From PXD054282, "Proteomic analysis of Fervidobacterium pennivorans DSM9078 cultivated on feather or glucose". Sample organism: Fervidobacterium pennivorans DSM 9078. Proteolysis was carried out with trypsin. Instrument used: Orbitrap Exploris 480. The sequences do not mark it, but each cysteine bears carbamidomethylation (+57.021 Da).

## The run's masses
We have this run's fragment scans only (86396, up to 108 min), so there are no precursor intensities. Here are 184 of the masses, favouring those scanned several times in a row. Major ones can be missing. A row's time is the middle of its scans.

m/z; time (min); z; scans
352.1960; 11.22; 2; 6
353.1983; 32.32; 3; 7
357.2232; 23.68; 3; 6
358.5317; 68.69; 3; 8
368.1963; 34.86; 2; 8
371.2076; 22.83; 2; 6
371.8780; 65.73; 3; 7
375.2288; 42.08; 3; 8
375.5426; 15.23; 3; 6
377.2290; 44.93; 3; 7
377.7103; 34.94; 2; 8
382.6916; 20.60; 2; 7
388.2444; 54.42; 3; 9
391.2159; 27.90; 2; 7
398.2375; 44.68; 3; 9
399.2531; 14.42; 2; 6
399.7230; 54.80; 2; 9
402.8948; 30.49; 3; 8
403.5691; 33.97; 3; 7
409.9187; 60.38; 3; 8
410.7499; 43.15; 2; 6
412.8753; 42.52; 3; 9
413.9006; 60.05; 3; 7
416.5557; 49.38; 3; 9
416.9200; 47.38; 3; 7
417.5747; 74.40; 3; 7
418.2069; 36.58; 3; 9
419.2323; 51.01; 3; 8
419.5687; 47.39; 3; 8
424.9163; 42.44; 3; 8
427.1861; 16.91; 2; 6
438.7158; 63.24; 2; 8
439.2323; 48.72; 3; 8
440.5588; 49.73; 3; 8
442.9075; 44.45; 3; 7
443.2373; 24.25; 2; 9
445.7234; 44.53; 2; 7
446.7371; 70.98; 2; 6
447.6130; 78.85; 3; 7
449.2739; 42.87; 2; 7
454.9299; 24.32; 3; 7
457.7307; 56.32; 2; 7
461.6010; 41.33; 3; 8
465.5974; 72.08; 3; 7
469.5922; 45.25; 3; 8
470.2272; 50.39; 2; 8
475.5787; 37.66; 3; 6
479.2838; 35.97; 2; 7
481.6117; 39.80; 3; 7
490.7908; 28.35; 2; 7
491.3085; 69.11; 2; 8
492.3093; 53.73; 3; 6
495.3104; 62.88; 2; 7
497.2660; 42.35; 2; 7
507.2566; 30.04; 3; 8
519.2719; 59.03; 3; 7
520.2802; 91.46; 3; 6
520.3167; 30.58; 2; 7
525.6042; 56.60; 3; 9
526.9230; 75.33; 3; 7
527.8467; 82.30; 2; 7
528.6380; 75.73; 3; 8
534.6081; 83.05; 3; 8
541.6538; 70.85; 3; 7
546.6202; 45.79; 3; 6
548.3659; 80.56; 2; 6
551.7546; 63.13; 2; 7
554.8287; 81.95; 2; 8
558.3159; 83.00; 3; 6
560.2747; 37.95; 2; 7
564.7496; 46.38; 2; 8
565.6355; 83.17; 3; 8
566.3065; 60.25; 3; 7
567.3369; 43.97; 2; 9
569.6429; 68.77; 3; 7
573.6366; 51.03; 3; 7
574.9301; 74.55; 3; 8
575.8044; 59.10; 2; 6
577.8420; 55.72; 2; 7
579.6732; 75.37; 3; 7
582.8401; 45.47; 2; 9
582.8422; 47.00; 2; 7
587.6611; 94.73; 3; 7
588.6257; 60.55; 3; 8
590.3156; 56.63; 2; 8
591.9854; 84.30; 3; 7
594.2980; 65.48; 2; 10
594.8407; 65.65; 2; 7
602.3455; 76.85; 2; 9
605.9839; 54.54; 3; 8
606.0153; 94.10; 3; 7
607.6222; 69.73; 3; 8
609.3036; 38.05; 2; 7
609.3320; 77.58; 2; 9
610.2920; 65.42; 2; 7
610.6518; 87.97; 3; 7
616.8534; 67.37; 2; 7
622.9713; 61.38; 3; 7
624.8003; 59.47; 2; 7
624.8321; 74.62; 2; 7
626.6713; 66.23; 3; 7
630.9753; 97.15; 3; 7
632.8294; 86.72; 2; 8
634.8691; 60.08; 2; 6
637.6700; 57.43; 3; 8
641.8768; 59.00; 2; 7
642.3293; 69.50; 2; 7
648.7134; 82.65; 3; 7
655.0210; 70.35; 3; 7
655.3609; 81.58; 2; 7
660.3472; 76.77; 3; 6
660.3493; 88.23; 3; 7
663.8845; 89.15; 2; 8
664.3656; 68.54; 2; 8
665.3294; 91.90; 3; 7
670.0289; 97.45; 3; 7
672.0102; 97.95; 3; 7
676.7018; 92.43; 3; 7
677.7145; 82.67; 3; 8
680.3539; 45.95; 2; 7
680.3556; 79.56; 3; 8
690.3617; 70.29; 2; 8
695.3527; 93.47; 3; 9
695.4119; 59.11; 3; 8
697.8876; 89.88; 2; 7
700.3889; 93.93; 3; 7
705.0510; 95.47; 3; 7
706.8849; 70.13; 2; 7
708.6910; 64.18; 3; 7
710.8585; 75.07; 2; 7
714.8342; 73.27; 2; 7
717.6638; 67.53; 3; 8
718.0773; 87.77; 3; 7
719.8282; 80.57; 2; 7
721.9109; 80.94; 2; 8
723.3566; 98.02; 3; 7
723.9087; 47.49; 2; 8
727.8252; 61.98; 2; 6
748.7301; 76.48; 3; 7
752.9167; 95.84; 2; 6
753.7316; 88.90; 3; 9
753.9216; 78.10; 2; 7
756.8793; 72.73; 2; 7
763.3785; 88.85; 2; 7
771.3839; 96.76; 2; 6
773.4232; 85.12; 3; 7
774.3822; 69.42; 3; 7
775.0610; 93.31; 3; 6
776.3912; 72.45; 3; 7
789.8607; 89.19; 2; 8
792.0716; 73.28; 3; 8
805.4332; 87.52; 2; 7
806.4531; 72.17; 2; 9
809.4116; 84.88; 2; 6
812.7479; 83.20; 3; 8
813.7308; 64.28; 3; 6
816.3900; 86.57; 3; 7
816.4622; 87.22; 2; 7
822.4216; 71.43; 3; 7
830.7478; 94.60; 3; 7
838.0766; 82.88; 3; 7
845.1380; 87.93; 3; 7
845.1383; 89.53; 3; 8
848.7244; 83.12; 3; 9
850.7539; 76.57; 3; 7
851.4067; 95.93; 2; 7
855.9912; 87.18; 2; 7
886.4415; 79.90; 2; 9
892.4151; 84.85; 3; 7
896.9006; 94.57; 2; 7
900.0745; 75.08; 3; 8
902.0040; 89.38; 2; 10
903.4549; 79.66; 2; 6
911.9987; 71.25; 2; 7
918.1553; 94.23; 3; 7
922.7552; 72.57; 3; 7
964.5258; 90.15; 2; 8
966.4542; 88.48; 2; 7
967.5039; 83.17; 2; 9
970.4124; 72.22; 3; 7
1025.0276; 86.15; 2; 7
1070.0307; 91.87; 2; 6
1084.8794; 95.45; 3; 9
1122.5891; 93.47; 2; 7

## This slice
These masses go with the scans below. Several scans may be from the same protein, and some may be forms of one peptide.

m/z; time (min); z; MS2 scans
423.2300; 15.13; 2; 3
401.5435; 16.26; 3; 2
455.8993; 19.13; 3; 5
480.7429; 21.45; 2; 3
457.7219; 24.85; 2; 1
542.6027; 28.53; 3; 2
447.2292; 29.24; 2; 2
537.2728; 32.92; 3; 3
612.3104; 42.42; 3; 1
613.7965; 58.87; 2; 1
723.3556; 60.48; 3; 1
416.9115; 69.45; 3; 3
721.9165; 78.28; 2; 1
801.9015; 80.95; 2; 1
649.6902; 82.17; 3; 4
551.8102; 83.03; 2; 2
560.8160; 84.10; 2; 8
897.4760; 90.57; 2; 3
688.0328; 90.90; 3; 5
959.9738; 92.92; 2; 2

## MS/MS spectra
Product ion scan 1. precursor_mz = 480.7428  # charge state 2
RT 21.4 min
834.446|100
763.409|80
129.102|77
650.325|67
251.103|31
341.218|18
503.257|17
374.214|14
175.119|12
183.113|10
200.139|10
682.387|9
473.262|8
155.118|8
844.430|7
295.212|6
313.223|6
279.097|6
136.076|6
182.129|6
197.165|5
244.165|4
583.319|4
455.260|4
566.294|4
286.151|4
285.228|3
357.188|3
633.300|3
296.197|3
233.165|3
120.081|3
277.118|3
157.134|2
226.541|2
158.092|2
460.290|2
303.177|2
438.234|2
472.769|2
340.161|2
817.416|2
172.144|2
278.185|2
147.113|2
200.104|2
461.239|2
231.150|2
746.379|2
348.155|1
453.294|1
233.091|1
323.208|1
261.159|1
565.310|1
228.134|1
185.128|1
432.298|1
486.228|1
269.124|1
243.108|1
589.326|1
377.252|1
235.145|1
Fragment matches:
147.113 y1
244.165 y2
341.218 y3
455.260 y4
228.134 y4++
583.319 y5
682.387 y6
279.097 b2
129.102 y1-H2O
323.208 y3-H2O
438.234 y4-NH3
566.294 y5-NH3
251.103 a2
136.076 imm. Y
Suggested sequence: DYVQNPPK (confidence 99%)
From: Maltose-binding periplasmic protein (Ferpe_0984, H9UC51)

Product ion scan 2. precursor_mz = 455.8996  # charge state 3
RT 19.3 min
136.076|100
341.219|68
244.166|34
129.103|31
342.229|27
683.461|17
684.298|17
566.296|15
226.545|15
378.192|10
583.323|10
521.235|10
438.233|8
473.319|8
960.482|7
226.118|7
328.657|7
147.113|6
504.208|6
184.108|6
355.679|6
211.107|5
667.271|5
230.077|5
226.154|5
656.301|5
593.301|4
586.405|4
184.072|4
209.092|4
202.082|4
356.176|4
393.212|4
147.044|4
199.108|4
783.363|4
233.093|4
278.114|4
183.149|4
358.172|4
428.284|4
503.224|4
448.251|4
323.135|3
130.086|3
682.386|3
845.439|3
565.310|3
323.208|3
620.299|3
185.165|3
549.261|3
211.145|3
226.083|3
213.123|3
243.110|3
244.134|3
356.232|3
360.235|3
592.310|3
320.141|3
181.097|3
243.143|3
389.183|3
Compared with scan 1, this peptide measures about 405.21 Da heavier. Recurring here: that scan's y1, y2, y3, y5 and y6. Shifted by that mass: that scan's b2 to 684.298 (b5 here).
Fragment matches:
147.113 y1
244.166 y2
341.219 y3
583.323 y5
682.386 y6
960.482 y8
278.114 b2
521.235 b4
684.298 b5
783.363 b6
129.103 y1-H2O
130.086 y1-NH3
226.154 y2-H2O
323.208 y3-H2O
438.233 y4-NH3
566.296 y5-NH3
593.301 y10-NH3++
389.183 b3-NH3
503.224 b4-H2O
504.208 b4-NH3
667.271 b5-NH3
656.301 a5
243.110 int. QN
243.143 int. NK
358.172 int. NKD
136.076 imm. Y
Suggested sequence: YNKDYVQNPPK (confidence 99%)
From: Maltose-binding periplasmic protein (Ferpe_0984, H9UC51)

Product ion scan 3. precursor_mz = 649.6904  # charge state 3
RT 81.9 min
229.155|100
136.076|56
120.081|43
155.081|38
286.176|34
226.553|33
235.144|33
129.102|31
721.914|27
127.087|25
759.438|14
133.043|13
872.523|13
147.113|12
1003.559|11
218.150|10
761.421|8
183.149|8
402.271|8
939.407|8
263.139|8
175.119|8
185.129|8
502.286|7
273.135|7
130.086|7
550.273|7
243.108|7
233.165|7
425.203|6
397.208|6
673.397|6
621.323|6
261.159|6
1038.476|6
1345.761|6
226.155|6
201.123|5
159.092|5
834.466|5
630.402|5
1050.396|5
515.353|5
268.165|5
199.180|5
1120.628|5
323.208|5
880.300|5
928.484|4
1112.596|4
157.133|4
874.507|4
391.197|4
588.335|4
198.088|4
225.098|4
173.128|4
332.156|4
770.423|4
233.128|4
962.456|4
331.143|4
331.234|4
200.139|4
Fragment matches:
147.113 y1
218.150 y2
331.234 y3
402.271 y4
515.353 y5
872.523 y8
1120.628 y10
1345.761 y12
673.397 y12++
721.914 y13++
263.139 b2
391.197 b3
928.484 b8
129.102 y1-H2O
130.086 y1-NH3
200.139 y2-H2O
201.123 y2-NH3
770.423 y14-NH3++
834.466 y15-NH3++
235.144 a2
323.208 int. PPK
120.081 imm. F
136.076 imm. Y
Suggested sequence: YVQNPPKTFDELIALAK (confidence 99%)
From: Maltose-binding periplasmic protein (Ferpe_0984, H9UC51)

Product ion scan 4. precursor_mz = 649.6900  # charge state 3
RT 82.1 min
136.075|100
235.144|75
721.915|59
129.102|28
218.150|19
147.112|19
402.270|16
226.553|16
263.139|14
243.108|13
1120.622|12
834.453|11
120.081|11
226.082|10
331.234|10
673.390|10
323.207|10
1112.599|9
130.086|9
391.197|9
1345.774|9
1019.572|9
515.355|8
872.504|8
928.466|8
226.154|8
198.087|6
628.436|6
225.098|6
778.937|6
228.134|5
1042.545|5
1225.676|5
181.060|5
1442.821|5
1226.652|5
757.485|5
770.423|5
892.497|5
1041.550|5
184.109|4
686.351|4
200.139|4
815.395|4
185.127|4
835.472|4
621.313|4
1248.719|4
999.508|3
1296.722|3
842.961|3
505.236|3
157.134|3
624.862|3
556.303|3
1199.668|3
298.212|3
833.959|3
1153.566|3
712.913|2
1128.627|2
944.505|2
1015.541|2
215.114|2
The same precursor as scan 3 and at about the same time. Shared peaks include scan 3's y3, y4, y5, y8, y10, y12, y12++ and y13++.
Fragment matches:
147.112 y1
218.150 y2
331.234 y3
402.270 y4
515.355 y5
628.436 y6
757.485 y7
872.504 y8
1019.572 y9
1120.622 y10
1248.719 y11
624.862 y11++
1345.774 y12
673.390 y12++
1442.821 y13
721.915 y13++
778.937 y14++
842.961 y15++
892.497 y16++
263.139 b2
391.197 b3
505.236 b4
129.102 y1-H2O
130.086 y1-NH3
200.139 y2-H2O
712.913 y13-H2O++
770.423 y14-NH3++
833.959 y15-H2O++
834.453 y15-NH3++
235.144 a2
157.134 int. IA-CO
185.127 int. IA
215.114 int. QN-CO
226.154 int. PK
228.134 int. VQ
243.108 int. QN
298.212 int. LIA
323.207 int. PPK
686.351 int. PPKTFD
120.081 imm. F
136.075 imm. Y
Suggested sequence: YVQNPPKTFDELIALAK (confidence 99%)
From: Maltose-binding periplasmic protein (Ferpe_0984, H9UC51)

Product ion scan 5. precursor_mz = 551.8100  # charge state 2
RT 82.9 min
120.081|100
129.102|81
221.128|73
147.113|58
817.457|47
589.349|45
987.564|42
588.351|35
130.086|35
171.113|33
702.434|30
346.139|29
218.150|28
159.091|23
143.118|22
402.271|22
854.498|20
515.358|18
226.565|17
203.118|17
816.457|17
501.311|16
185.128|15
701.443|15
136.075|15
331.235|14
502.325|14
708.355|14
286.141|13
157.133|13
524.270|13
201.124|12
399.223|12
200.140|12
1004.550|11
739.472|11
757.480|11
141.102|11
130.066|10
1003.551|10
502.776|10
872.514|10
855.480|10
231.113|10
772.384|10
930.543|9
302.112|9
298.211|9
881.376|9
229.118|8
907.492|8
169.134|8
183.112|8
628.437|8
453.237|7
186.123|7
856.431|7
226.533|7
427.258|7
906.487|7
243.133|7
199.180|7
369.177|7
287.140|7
Relative to scan 4, this peptide measures about 844.44 Da lighter. Recurring here: that scan's y1, y2, y3, y4, y5, y6, y7 and y8.
Fragment matches:
147.113 y1
218.150 y2
331.235 y3
402.271 y4
515.358 y5
628.437 y6
757.480 y7
872.514 y8
231.113 b2
346.139 b3
772.384 b7
129.102 y1-H2O
130.086 y1-NH3
200.140 y2-H2O
201.124 y2-NH3
739.472 y7-H2O
854.498 y8-H2O
855.480 y8-NH3
203.118 a2
298.211 int. LIA
120.081 imm. F
Suggested sequence: T[-18.0106]FDELIALAK (confidence 85%); alternatively another sequence or form (confidence 15%)
From: Maltose-binding periplasmic protein (Ferpe_0984, H9UC51)

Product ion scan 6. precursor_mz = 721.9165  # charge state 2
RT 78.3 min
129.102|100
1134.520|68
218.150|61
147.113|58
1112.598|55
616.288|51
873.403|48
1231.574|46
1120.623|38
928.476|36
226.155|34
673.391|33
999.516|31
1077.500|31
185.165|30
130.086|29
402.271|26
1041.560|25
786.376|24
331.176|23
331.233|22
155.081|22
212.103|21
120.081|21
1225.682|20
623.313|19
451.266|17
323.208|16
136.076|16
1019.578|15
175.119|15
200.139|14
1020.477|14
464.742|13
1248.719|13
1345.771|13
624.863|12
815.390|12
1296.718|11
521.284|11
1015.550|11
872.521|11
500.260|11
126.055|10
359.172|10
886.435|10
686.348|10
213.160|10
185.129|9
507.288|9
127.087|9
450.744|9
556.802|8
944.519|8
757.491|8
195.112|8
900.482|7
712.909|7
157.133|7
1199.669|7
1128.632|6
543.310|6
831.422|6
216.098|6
Against scan 4, this peptide measures about 504.23 Da lighter. Recurring here: that scan's y3, y4, y9, y10, y11, y11++, y12 and y12++.
Fragment matches:
147.113 y1
218.150 y2
331.233 y3
402.271 y4
1019.578 y9
1120.623 y10
1248.719 y11
624.863 y11++
1345.771 y12
673.391 y12++
195.112 b2
323.208 b3
686.348 b6
815.390 b7
928.476 b8
464.742 b8++
1041.560 b9
521.284 b9++
1112.598 b10
556.802 b10++
1225.682 b11
1296.718 b12
129.102 y1-H2O
130.086 y1-NH3
200.139 y2-H2O
900.482 a8
712.909 parent-H2O++
157.133 int. IA-CO
185.129 int. IA
226.155 int. PK
120.081 imm. F
Suggested sequence: PPKTFDELIALAK (confidence 99%)
From: Maltose-binding periplasmic protein (Ferpe_0984, H9UC51)

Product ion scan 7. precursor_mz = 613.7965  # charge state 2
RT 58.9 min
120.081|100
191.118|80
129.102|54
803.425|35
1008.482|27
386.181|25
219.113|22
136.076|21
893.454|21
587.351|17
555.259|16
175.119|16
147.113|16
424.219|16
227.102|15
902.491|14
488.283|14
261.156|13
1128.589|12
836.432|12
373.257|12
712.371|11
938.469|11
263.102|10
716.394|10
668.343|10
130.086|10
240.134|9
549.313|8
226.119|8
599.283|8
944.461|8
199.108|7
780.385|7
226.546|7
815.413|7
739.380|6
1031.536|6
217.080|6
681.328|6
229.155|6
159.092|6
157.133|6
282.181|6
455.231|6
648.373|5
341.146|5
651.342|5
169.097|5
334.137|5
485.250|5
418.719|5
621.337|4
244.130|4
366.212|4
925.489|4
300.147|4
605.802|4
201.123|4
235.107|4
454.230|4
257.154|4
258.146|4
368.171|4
Fragment matches:
147.113 y1
261.156 y2
424.219 y3
555.259 y4
668.343 y5
739.380 y6
836.432 y7
418.719 y7++
893.454 y8
1008.482 y9
219.113 b2
334.137 b3
129.102 y1-H2O
130.086 y1-NH3
244.130 y2-NH3
191.118 a2
169.097 int. PA
226.119 int. GPA
235.107 int. FD-CO
263.102 int. FD
282.181 int. PAL
341.146 int. DGPA
120.081 imm. F
136.076 imm. Y
Suggested sequence: AFDGPALMYNK (confidence 99%)
From: Maltose-binding periplasmic protein (Ferpe_0984, H9UC51)

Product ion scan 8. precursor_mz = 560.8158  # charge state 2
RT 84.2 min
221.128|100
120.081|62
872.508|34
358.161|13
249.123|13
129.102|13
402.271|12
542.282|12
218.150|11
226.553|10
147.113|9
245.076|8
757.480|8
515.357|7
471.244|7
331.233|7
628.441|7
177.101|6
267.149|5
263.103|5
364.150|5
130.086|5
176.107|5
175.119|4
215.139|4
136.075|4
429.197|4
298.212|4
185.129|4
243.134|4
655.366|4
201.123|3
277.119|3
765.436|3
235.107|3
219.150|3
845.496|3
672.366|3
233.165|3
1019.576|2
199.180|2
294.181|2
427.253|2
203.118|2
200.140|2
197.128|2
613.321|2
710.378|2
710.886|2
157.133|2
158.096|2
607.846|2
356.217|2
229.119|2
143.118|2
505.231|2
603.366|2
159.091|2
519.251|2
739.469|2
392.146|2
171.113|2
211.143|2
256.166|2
Against scan 5, this peptide measures about 18.01 Da heavier. Shared peaks include that scan's y1, y2, y3, y4, y5, y6, y7 and y8. Moved by the same mass: scan 5's b2 to 249.123, b3 to 364.150.
Fragment matches:
147.113 y1
218.150 y2
331.233 y3
402.271 y4
515.357 y5
628.441 y6
757.480 y7
872.508 y8
1019.576 y9
249.123 b2
364.150 b3
129.102 y1-H2O
130.086 y1-NH3
200.140 y2-H2O
201.123 y2-NH3
739.469 y7-H2O
221.128 a2
157.133 int. IA-CO
185.129 int. IA
215.139 int. EL-CO
235.107 int. FD-CO
243.134 int. EL
245.076 int. DE
256.166 int. ALA
263.103 int. FD
298.212 int. LIA
356.217 int. ELI
358.161 int. DEL
392.146 int. FDE
427.253 int. ELIA
471.244 int. DELI
505.231 int. FDEL
120.081 imm. F
Suggested sequence: TFDELIALAK (confidence 99%)
From: Maltose-binding periplasmic protein (Ferpe_0984, H9UC51)

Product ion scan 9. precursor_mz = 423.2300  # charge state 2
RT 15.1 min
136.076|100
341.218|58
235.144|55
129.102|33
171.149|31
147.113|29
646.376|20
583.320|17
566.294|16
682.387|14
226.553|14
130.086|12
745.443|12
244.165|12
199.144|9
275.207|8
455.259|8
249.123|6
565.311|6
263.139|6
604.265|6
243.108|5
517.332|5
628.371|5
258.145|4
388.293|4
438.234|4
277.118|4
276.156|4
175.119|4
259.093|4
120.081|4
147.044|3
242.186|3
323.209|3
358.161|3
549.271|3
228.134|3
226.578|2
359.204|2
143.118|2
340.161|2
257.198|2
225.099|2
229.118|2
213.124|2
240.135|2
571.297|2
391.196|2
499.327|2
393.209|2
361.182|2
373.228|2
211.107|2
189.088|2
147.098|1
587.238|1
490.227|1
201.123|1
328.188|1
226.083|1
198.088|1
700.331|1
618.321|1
Compared with scan 1, this peptide measures about 115.03 Da lighter. Recurring here: that scan's y1, y2, y3, y4, y4++, y5 and y6.
Fragment matches:
147.113 y1
244.165 y2
341.218 y3
455.259 y4
228.134 y4++
583.320 y5
682.387 y6
263.139 b2
391.196 b3
129.102 y1-H2O
130.086 y1-NH3
323.209 y3-H2O
438.234 y4-NH3
566.294 y5-NH3
235.144 a2
243.108 int. QN
340.161 int. QNP
136.076 imm. Y
Suggested sequence: YVQNPPK (confidence 99%)
From: Maltose-binding periplasmic protein (Ferpe_0984, H9UC51)

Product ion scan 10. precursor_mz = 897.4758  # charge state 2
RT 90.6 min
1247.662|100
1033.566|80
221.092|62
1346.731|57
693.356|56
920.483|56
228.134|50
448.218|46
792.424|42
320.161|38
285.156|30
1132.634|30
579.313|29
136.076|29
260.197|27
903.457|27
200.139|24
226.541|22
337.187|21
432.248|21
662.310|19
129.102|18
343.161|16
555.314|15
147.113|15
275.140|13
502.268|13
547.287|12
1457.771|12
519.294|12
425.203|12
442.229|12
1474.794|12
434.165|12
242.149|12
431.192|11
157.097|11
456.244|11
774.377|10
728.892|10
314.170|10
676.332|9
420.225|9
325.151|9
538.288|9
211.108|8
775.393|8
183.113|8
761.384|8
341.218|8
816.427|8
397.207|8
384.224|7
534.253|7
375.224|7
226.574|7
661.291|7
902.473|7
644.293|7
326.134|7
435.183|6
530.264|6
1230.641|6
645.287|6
Fragment matches:
147.113 y1
260.197 y2
375.224 y3
432.248 y4
579.313 y5
693.356 y6
792.424 y7
920.483 y8
1033.566 y9
1132.634 y10
1247.662 y11
1346.731 y12
1474.794 y13
221.092 b2
320.161 b3
448.218 b4
547.287 b5
662.310 b6
761.384 b7
129.102 y1-H2O
676.332 y6-NH3
775.393 y7-NH3
902.473 y8-H2O
903.457 y8-NH3
1230.641 y11-NH3
1457.771 y13-NH3
728.892 y13-H2O++
431.192 b4-NH3
530.264 b5-NH3
645.287 b6-NH3
420.225 a4
519.294 a5
157.097 int. GV
200.139 int. VQ-CO
228.134 int. VQ
242.149 int. IQ
285.156 int. GVQ
314.170 int. VDV
341.218 int. VIQ
343.161 int. QVD
384.224 int. GVQV
434.165 int. NFGD
442.229 int. VQVD
456.244 int. DVIQ
136.076 imm. Y
Suggested sequence: YGVQVDVIQVNFGDIK (confidence 99%)
From: Maltose-binding periplasmic protein (Ferpe_0984, H9UC51)

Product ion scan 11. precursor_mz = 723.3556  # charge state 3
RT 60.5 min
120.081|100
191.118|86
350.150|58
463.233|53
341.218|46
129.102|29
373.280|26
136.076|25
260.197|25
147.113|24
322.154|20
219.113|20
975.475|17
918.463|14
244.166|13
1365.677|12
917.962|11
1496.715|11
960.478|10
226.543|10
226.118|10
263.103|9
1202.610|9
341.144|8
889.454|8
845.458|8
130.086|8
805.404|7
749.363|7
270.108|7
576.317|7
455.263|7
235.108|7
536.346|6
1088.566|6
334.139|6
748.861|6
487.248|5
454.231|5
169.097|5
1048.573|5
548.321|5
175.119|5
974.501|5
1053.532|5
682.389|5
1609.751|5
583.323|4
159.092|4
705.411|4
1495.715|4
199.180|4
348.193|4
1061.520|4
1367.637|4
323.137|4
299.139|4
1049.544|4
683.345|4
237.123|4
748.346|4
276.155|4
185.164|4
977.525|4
Against scan 2, this peptide measures about 802.37 Da heavier. Shared peaks include scan 2's y1, y2, y3, y5, y6 and y8.
Fragment matches:
147.113 y1
244.166 y2
341.218 y3
455.263 y4
583.323 y5
682.389 y6
845.458 y7
960.478 y8
1088.566 y9
1202.610 y10
1365.677 y11
683.345 y11++
1496.715 y12
748.861 y12++
805.404 y13++
889.454 y15++
917.962 y16++
975.475 y17++
219.113 b2
334.139 b3
129.102 y1-H2O
130.086 y1-NH3
191.118 a2
169.097 int. PA
226.118 int. GPA
235.108 int. FD-CO
263.103 int. FD
270.108 int. DGP
341.144 int. DGPA
120.081 imm. F
136.076 imm. Y
749.363 y12++ 13C
918.463 y16++ 13C
Suggested sequence: AFDGPALMYNKDYVQNPPK (confidence 99%)
From: Maltose-binding periplasmic protein (Ferpe_0984, H9UC51)

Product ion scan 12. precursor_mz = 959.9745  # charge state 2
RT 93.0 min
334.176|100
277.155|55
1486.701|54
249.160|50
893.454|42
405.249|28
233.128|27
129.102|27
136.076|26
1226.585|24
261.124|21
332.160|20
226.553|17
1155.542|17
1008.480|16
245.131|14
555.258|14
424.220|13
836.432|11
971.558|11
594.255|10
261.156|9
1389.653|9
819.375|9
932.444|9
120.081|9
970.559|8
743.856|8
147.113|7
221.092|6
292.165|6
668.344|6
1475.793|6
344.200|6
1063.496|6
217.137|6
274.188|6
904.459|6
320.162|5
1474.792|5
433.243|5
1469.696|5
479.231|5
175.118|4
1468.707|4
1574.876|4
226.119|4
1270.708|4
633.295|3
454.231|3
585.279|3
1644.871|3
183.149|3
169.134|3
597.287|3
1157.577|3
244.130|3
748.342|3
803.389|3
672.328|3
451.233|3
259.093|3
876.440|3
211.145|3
Fragment matches:
147.113 y1
261.156 y2
424.220 y3
555.258 y4
668.344 y5
836.432 y7
893.454 y8
1008.480 y9
1155.542 y10
1226.585 y11
1389.653 y12
1486.701 y13
743.856 y13++
277.155 b2
334.176 b3
433.243 b4
129.102 y1-H2O
244.130 y2-NH3
249.160 a2
405.249 a4
217.137 int. LM-CO
221.092 int. YG
226.119 int. GPA
233.128 int. PY-CO
245.131 int. LM
261.124 int. PY
320.162 int. YGV
332.160 int. PYA
479.231 int. PYAF
594.255 int. PYAFD
120.081 imm. F
136.076 imm. Y
Suggested sequence: LYGVPYAFDGPALMYNK (confidence 50%); alternatively IYGVPYAFDGPALMYNK (confidence 50%)
I/L variants: identical fragment masses.
From: Maltose-binding periplasmic protein (Ferpe_0984, H9UC51)

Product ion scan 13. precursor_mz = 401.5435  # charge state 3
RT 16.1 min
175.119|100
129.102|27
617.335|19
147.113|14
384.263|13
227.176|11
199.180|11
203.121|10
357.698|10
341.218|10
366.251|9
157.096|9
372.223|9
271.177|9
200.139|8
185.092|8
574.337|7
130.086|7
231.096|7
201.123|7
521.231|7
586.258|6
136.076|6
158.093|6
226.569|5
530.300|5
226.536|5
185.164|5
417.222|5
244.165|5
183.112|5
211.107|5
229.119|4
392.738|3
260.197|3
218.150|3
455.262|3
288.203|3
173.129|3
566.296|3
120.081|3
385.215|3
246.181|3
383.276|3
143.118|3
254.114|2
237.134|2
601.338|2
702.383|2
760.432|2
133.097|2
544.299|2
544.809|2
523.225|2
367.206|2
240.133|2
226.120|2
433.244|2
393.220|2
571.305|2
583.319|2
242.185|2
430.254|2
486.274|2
Compared with scan 2, the neutral mass is about 163.07 Da lighter. Recurring here: scan 2's y1, y2, y3 and y5. Shifted by that mass: that scan's b5 to 521.231 (b4 here).
Fragment matches:
147.113 y1
244.165 y2
341.218 y3
455.262 y4
583.319 y5
521.231 b4
129.102 y1-H2O
130.086 y1-NH3
566.296 y5-NH3
226.120 b2-NH3
136.076 imm. Y
Suggested sequence: NKDYVQNPPK (confidence 90%)
From: Maltose-binding periplasmic protein (Ferpe_0984, H9UC51)

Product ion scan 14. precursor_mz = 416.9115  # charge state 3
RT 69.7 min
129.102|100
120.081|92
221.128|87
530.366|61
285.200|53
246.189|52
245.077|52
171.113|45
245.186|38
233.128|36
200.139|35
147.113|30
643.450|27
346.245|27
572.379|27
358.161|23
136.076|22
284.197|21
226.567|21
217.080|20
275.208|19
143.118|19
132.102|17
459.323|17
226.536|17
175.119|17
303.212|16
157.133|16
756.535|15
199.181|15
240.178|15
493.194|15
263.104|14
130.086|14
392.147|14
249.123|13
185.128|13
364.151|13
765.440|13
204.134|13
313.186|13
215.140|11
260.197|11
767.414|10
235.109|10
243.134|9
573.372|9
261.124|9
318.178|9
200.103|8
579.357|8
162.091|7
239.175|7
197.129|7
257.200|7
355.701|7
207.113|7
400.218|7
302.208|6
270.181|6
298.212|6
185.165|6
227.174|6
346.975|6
Relative to scan 8, this peptide measures about 128.10 Da heavier. The peaks in common include scan 8's b2, b3 and y1. Shifted by that mass: that scan's y2 to 346.245 (y3 here), y4 to 530.366 (y5 here), y5 to 643.450 (y6 here), y6 to 756.535 (y7 here).
Fragment matches:
147.113 y1
275.208 y2
346.245 y3
530.366 y5
643.450 y6
756.535 y7
249.123 b2
364.151 b3
493.194 b4
129.102 y1-H2O
130.086 y1-NH3
221.128 a2
298.212 int. LIA
358.161 int. DEL
392.147 int. FDE
120.081 imm. F
Suggested sequence: TFDELIALAKK (confidence 99%)
From: Maltose-binding periplasmic protein (Ferpe_0984, H9UC51)

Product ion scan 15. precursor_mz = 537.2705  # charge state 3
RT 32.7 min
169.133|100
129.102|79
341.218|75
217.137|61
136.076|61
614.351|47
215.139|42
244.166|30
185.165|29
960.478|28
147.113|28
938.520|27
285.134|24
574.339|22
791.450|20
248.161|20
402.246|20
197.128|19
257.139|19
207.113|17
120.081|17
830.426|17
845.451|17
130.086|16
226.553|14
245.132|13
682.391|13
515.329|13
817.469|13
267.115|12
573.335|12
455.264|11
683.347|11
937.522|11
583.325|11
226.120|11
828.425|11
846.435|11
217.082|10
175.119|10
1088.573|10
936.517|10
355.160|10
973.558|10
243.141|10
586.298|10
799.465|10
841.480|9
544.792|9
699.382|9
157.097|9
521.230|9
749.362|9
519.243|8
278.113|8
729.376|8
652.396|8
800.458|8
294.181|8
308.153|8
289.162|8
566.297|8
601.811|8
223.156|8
Relative to scan 2, this peptide measures about 244.11 Da heavier. Shared peaks include that scan's y1, y2, y3, y5, y6 and y8.
Fragment matches:
147.113 y1
244.166 y2
341.218 y3
455.264 y4
583.325 y5
682.391 y6
845.451 y7
960.478 y8
1088.573 y9
544.792 y9++
601.811 y10++
683.347 y11++
245.132 b2
129.102 y1-H2O
130.086 y1-NH3
566.297 y5-NH3
828.425 y7-NH3
217.137 a2
136.076 imm. Y
Suggested sequence: LMYNKDYVQNPPK (confidence 99%)
From: Maltose-binding periplasmic protein (Ferpe_0984, H9UC51)

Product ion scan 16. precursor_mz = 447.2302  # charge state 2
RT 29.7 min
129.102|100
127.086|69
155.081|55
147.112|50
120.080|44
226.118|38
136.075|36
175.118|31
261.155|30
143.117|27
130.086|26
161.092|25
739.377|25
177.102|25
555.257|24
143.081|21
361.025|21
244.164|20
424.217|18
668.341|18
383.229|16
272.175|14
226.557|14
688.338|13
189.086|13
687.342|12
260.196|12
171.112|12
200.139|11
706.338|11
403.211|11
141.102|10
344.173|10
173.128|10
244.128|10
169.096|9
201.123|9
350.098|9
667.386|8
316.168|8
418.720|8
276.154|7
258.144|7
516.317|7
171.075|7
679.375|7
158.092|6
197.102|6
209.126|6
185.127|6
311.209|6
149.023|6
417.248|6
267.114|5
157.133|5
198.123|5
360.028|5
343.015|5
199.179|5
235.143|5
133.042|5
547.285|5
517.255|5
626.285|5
Relative to scan 7, the neutral mass is about 333.13 Da lighter. Shared peaks include that scan's y1, y2, y3, y4, y5, y6 and y7++.
Fragment matches:
147.112 y1
261.155 y2
424.217 y3
555.257 y4
668.341 y5
739.377 y6
418.720 y7++
155.081 b2
226.118 b3
129.102 y1-H2O
130.086 y1-NH3
244.128 y2-NH3
127.086 a2
198.123 a3
316.168 int. ALM
136.075 imm. Y
Suggested sequence: GPALMYNK (confidence 99%)
From: Maltose-binding periplasmic protein (Ferpe_0984, H9UC51)

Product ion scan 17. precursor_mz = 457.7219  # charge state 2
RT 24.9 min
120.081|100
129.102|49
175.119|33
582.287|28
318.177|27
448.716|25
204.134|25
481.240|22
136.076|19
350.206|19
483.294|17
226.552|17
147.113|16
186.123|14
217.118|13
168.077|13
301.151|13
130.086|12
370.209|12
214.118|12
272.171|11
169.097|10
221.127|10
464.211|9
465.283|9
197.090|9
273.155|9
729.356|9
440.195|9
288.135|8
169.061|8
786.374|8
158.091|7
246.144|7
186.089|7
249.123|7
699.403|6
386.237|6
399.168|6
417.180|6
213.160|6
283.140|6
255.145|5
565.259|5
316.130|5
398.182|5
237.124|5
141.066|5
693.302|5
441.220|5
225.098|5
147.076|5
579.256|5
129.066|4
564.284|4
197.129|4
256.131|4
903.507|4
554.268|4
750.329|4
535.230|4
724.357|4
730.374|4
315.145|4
Fragment matches:
147.113 y1
204.134 y2
318.177 y3
481.240 y4
582.287 y5
729.356 y6
786.374 y7
186.089 b2
129.102 y1-H2O
130.086 y1-NH3
186.123 y2-H2O
301.151 y3-NH3
464.211 y4-NH3
565.259 y5-NH3
168.077 b2-H2O
169.061 b2-NH3
315.145 b3-H2O
316.130 b3-NH3
417.180 b4-NH3
579.256 b5-H2O
693.302 b6-H2O
158.091 a2
448.716 parent-H2O++
221.127 int. FT-CO
249.123 int. FT
120.081 imm. F
136.076 imm. Y
Suggested sequence: QGFTYNGK (confidence 99%)
From: Maltose-binding periplasmic protein (Ferpe_0984, H9UC51)

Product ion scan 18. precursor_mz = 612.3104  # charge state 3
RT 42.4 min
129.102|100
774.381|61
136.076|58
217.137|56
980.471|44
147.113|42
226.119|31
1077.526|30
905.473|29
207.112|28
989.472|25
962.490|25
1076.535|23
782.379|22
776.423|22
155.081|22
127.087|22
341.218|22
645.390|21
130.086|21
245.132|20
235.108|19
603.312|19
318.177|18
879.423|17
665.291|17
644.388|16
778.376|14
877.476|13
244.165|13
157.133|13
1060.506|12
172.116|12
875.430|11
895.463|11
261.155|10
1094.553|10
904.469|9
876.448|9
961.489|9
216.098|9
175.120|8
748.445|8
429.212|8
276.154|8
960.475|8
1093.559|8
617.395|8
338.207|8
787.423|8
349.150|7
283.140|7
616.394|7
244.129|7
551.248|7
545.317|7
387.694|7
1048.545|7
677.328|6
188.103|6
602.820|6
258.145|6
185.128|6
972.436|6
Compared with scan 15, this peptide measures about 225.12 Da heavier. Shared peaks include scan 15's y1, y2, y3 and y8.
Fragment matches:
147.113 y1
244.165 y2
341.218 y3
960.475 y8
155.081 b2
226.119 b3
129.102 y1-H2O
130.086 y1-NH3
127.087 a2
136.076 imm. Y
Suggested sequence: GPALMYNKDYVQNPPK (confidence 75%); alternatively another sequence or form (confidence 25%)
From: Maltose-binding periplasmic protein (Ferpe_0984, H9UC51), if the peptide is right

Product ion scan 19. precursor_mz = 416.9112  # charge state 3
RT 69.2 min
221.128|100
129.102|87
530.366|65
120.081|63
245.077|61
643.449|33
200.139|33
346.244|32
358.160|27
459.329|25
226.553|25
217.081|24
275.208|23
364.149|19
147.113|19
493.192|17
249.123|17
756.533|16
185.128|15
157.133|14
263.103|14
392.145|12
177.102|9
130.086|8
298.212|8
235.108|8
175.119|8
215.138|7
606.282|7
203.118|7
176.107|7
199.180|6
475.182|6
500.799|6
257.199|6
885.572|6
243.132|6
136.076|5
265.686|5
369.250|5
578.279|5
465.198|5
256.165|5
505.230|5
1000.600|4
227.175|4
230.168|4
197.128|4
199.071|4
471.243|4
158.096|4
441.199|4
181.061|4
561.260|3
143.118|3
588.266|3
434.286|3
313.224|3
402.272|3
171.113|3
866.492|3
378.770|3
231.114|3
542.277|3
Same precursor as scan 14 and at about the same time. Shared peaks include that scan's b3, b4, y1, y2, y3, y5, y6 and y7.
Fragment matches:
147.113 y1
275.208 y2
346.244 y3
459.329 y4
230.168 y4++
530.366 y5
265.686 y5++
643.449 y6
756.533 y7
378.770 y7++
885.572 y8
1000.600 y9
249.123 b2
364.149 b3
493.192 b4
606.282 b5
129.102 y1-H2O
130.086 y1-NH3
257.199 y2-H2O
434.286 y8-H2O++
231.114 b2-H2O
475.182 b4-H2O
588.266 b5-H2O
221.128 a2
465.198 a4
578.279 a5
157.133 int. IA-CO
185.128 int. IA
199.180 int. LI-CO
200.139 int. AK
215.138 int. EL-CO
217.081 int. DE-CO
227.175 int. LI
235.108 int. FD-CO
243.132 int. EL
245.077 int. DE
256.165 int. ALA
263.103 int. FD
298.212 int. LIA
313.224 int. LAK
358.160 int. DEL
369.250 int. IALA
392.145 int. FDE
471.243 int. DELI
505.230 int. FDEL
120.081 imm. F
Suggested sequence: TFDELIALAKK (confidence 99%)
From: Maltose-binding periplasmic protein (Ferpe_0984, H9UC51)

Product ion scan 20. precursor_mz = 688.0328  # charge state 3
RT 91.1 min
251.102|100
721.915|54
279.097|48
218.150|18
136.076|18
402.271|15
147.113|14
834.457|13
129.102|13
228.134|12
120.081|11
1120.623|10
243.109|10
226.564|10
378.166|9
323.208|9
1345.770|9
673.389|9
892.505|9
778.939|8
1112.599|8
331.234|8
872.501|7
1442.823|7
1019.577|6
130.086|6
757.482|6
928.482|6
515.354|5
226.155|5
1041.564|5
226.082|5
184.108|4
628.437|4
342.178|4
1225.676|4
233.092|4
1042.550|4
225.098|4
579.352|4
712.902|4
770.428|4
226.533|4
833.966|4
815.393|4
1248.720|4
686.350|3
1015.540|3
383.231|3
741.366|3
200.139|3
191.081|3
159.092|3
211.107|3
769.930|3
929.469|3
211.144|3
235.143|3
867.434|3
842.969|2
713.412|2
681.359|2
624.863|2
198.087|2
Compared with scan 3, the neutral mass is about 115.03 Da heavier. Shared peaks include that scan's y2, y3, y4, y5, y10, y12, y12++ and y13++. Shifted by that mass: that scan's b2 to 378.166 (b3 here).
Fragment matches:
147.113 y1
218.150 y2
331.234 y3
402.271 y4
515.354 y5
628.437 y6
757.482 y7
872.501 y8
1019.577 y9
1120.623 y10
1248.720 y11
624.863 y11++
1345.770 y12
673.389 y12++
1442.823 y13
721.915 y13++
778.939 y14++
842.969 y15++
892.505 y16++
279.097 b2
378.166 b3
129.102 y1-H2O
130.086 y1-NH3
200.139 y2-H2O
769.930 y14-H2O++
770.428 y14-NH3++
833.966 y15-H2O++
834.457 y15-NH3++
251.102 a2
226.155 int. PK
228.134 int. VQ
243.109 int. QN
323.208 int. PPK
342.178 int. VQN
686.350 int. PPKTFD
120.081 imm. F
136.076 imm. Y
Suggested sequence: DYVQNPPKTFDELIALAK (confidence 99%)
From: Maltose-binding periplasmic protein (Ferpe_0984, H9UC51)

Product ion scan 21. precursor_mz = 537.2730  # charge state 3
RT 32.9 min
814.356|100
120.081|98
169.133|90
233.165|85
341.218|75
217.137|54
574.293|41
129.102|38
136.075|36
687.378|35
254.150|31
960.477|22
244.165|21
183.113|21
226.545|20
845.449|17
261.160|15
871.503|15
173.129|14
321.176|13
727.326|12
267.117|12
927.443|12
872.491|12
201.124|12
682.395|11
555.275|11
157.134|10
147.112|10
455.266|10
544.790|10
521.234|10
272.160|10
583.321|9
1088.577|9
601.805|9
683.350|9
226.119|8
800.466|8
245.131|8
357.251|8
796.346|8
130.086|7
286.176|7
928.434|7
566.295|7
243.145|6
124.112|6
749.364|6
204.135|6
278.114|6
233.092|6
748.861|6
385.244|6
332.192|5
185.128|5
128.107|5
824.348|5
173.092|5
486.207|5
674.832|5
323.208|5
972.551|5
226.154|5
Same precursor as scan 15 and at about the same time. Shared peaks include that scan's y5, y6, y7, y8, y9, y9++, y10++ and y11++.
Fragment matches:
147.112 y1
244.165 y2
341.218 y3
455.266 y4
583.321 y5
682.395 y6
845.449 y7
960.477 y8
1088.577 y9
544.790 y9++
601.805 y10++
683.350 y11++
748.861 y12++
245.131 b2
928.434 b7
129.102 y1-H2O
130.086 y1-NH3
226.154 y2-H2O
323.208 y3-H2O
566.295 y5-NH3
674.832 b11-H2O++
217.137 a2
521.234 int. YNKD
136.075 imm. Y
749.364 y12++ 13C
Suggested sequence: LMYNKDYVQNPPK (confidence 99%)
From: Maltose-binding periplasmic protein (Ferpe_0984, H9UC51)

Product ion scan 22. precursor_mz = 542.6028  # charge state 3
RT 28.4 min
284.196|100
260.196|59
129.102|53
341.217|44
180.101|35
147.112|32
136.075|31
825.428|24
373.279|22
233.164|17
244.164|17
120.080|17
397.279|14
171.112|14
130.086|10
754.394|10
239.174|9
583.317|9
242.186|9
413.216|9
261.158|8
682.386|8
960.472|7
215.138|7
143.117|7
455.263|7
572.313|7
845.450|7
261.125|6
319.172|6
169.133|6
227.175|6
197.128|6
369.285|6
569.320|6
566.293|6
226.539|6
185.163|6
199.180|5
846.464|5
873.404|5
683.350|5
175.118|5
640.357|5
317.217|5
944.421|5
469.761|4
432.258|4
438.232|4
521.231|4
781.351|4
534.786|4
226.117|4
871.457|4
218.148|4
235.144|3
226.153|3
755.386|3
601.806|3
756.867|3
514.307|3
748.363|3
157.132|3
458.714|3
Compared with scan 21, the neutral mass is about 15.99 Da heavier. Shared peaks include that scan's y3, y4, y5, y6, y7, y8, y10++ and y11++. Moved by the same mass, divided by the ion's charge: scan 21's b2 to 261.125, b7 to 944.421, y12++ to 756.867.
Fragment matches:
147.112 y1
244.164 y2
341.217 y3
171.112 y3++
455.263 y4
583.317 y5
682.386 y6
845.450 y7
960.472 y8
601.806 y10++
683.350 y11++
756.867 y12++
261.125 b2
781.351 b6
944.421 b7
129.102 y1-H2O
130.086 y1-NH3
226.153 y2-H2O
438.232 y4-NH3
566.293 y5-NH3
197.128 b2-CH4SO
521.231 int. YNKD
136.075 imm. Y
Suggested sequence: LM[+15.9949]YNKDYVQNPPK (confidence 99%)
From: Maltose-binding periplasmic protein (Ferpe_0984, H9UC51)

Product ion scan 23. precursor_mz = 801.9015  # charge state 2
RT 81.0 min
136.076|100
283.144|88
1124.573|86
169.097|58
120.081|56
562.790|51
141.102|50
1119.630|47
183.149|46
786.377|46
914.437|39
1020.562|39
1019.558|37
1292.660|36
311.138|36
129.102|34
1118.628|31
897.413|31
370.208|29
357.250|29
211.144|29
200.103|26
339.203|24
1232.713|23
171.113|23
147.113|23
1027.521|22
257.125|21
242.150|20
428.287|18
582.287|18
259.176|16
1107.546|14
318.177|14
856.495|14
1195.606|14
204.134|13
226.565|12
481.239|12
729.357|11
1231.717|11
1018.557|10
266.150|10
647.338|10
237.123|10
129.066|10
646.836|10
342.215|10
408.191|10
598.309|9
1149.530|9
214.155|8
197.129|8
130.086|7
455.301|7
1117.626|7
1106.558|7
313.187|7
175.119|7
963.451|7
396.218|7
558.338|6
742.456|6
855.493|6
Compared with scan 17, this peptide measures about 688.36 Da heavier. Shared peaks include scan 17's y1, y2, y3, y4, y5, y6 and y7.
Fragment matches:
147.113 y1
204.134 y2
318.177 y3
481.239 y4
582.287 y5
729.357 y6
786.377 y7
914.437 y8
1027.521 y9
1124.573 y10
562.790 y10++
1195.606 y11
598.309 y11++
1292.660 y12
646.836 y12++
311.138 b2
408.191 b3
129.102 y1-H2O
130.086 y1-NH3
897.413 y8-NH3
1106.558 y10-H2O
1107.546 y10-NH3
283.144 a2
141.102 int. PA-CO
169.097 int. PA
183.149 int. PL-CO
211.144 int. PL
266.150 int. PAP
339.203 int. PLQ
120.081 imm. F
136.076 imm. Y
647.338 y12++ 13C
Suggested sequence: YFPAPLQGFTYNGK (confidence 99%)
From: Maltose-binding periplasmic protein (Ferpe_0984, H9UC51)
Probably co-isolated: LGAQIVYNALEAPIK/2 at m/z 800.46, with b2 171.113, b3 242.150, y3 357.250, b4 370.208, y4 428.287, y8 855.493, y9 1018.557, y10 1117.626

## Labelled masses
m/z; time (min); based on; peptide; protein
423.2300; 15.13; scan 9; YVQNPPK; Maltose-binding periplasmic protein (H9UC51)
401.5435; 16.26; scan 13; NKDYVQNPPK; Maltose-binding periplasmic protein (H9UC51)
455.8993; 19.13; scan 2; YNKDYVQNPPK; Maltose-binding periplasmic protein (H9UC51)
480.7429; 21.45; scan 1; DYVQNPPK; Maltose-binding periplasmic protein (H9UC51)
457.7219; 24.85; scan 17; QGFTYNGK; Maltose-binding periplasmic protein (H9UC51)
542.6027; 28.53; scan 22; LM[+15.9949]YNKDYVQNPPK; Maltose-binding periplasmic protein (H9UC51)
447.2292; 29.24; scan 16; GPALMYNK; Maltose-binding periplasmic protein (H9UC51)
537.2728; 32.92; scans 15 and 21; LMYNKDYVQNPPK; Maltose-binding periplasmic protein (H9UC51)
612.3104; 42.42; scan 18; GPALMYNKDYVQNPPK (uncertain); Maltose-binding periplasmic protein (H9UC51), if the peptide is right
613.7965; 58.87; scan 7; AFDGPALMYNK; Maltose-binding periplasmic protein (H9UC51)
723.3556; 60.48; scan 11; AFDGPALMYNKDYVQNPPK; Maltose-binding periplasmic protein (H9UC51)
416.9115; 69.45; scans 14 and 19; TFDELIALAKK; Maltose-binding periplasmic protein (H9UC51)
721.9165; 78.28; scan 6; PPKTFDELIALAK; Maltose-binding periplasmic protein (H9UC51)
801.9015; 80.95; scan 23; YFPAPLQGFTYNGK; Maltose-binding periplasmic protein (H9UC51)
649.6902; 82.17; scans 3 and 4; YVQNPPKTFDELIALAK; Maltose-binding periplasmic protein (H9UC51)
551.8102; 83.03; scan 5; T[-18.0106]FDELIALAK; Maltose-binding periplasmic protein (H9UC51)
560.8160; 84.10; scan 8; TFDELIALAK; Maltose-binding periplasmic protein (H9UC51)
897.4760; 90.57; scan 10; YGVQVDVIQVNFGDIK; Maltose-binding periplasmic protein (H9UC51)
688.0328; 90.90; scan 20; DYVQNPPKTFDELIALAK; Maltose-binding periplasmic protein (H9UC51)
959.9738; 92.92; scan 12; LYGVPYAFDGPALMYNK (I or L uncertain); Maltose-binding periplasmic protein (H9UC51)

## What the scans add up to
- Scans 1, 2, 3, 4, 5, 6, 7, 8, 9, 10, 11, 12, 13, 14, 15, 16, 17, 19, 20, 21, 22 and 23: 17 peptides of Maltose-binding periplasmic protein (Ferpe_0984, H9UC51). These scans cover residues 47-62 and 105-154 of its 395 residues. Scan 18 may belong here too.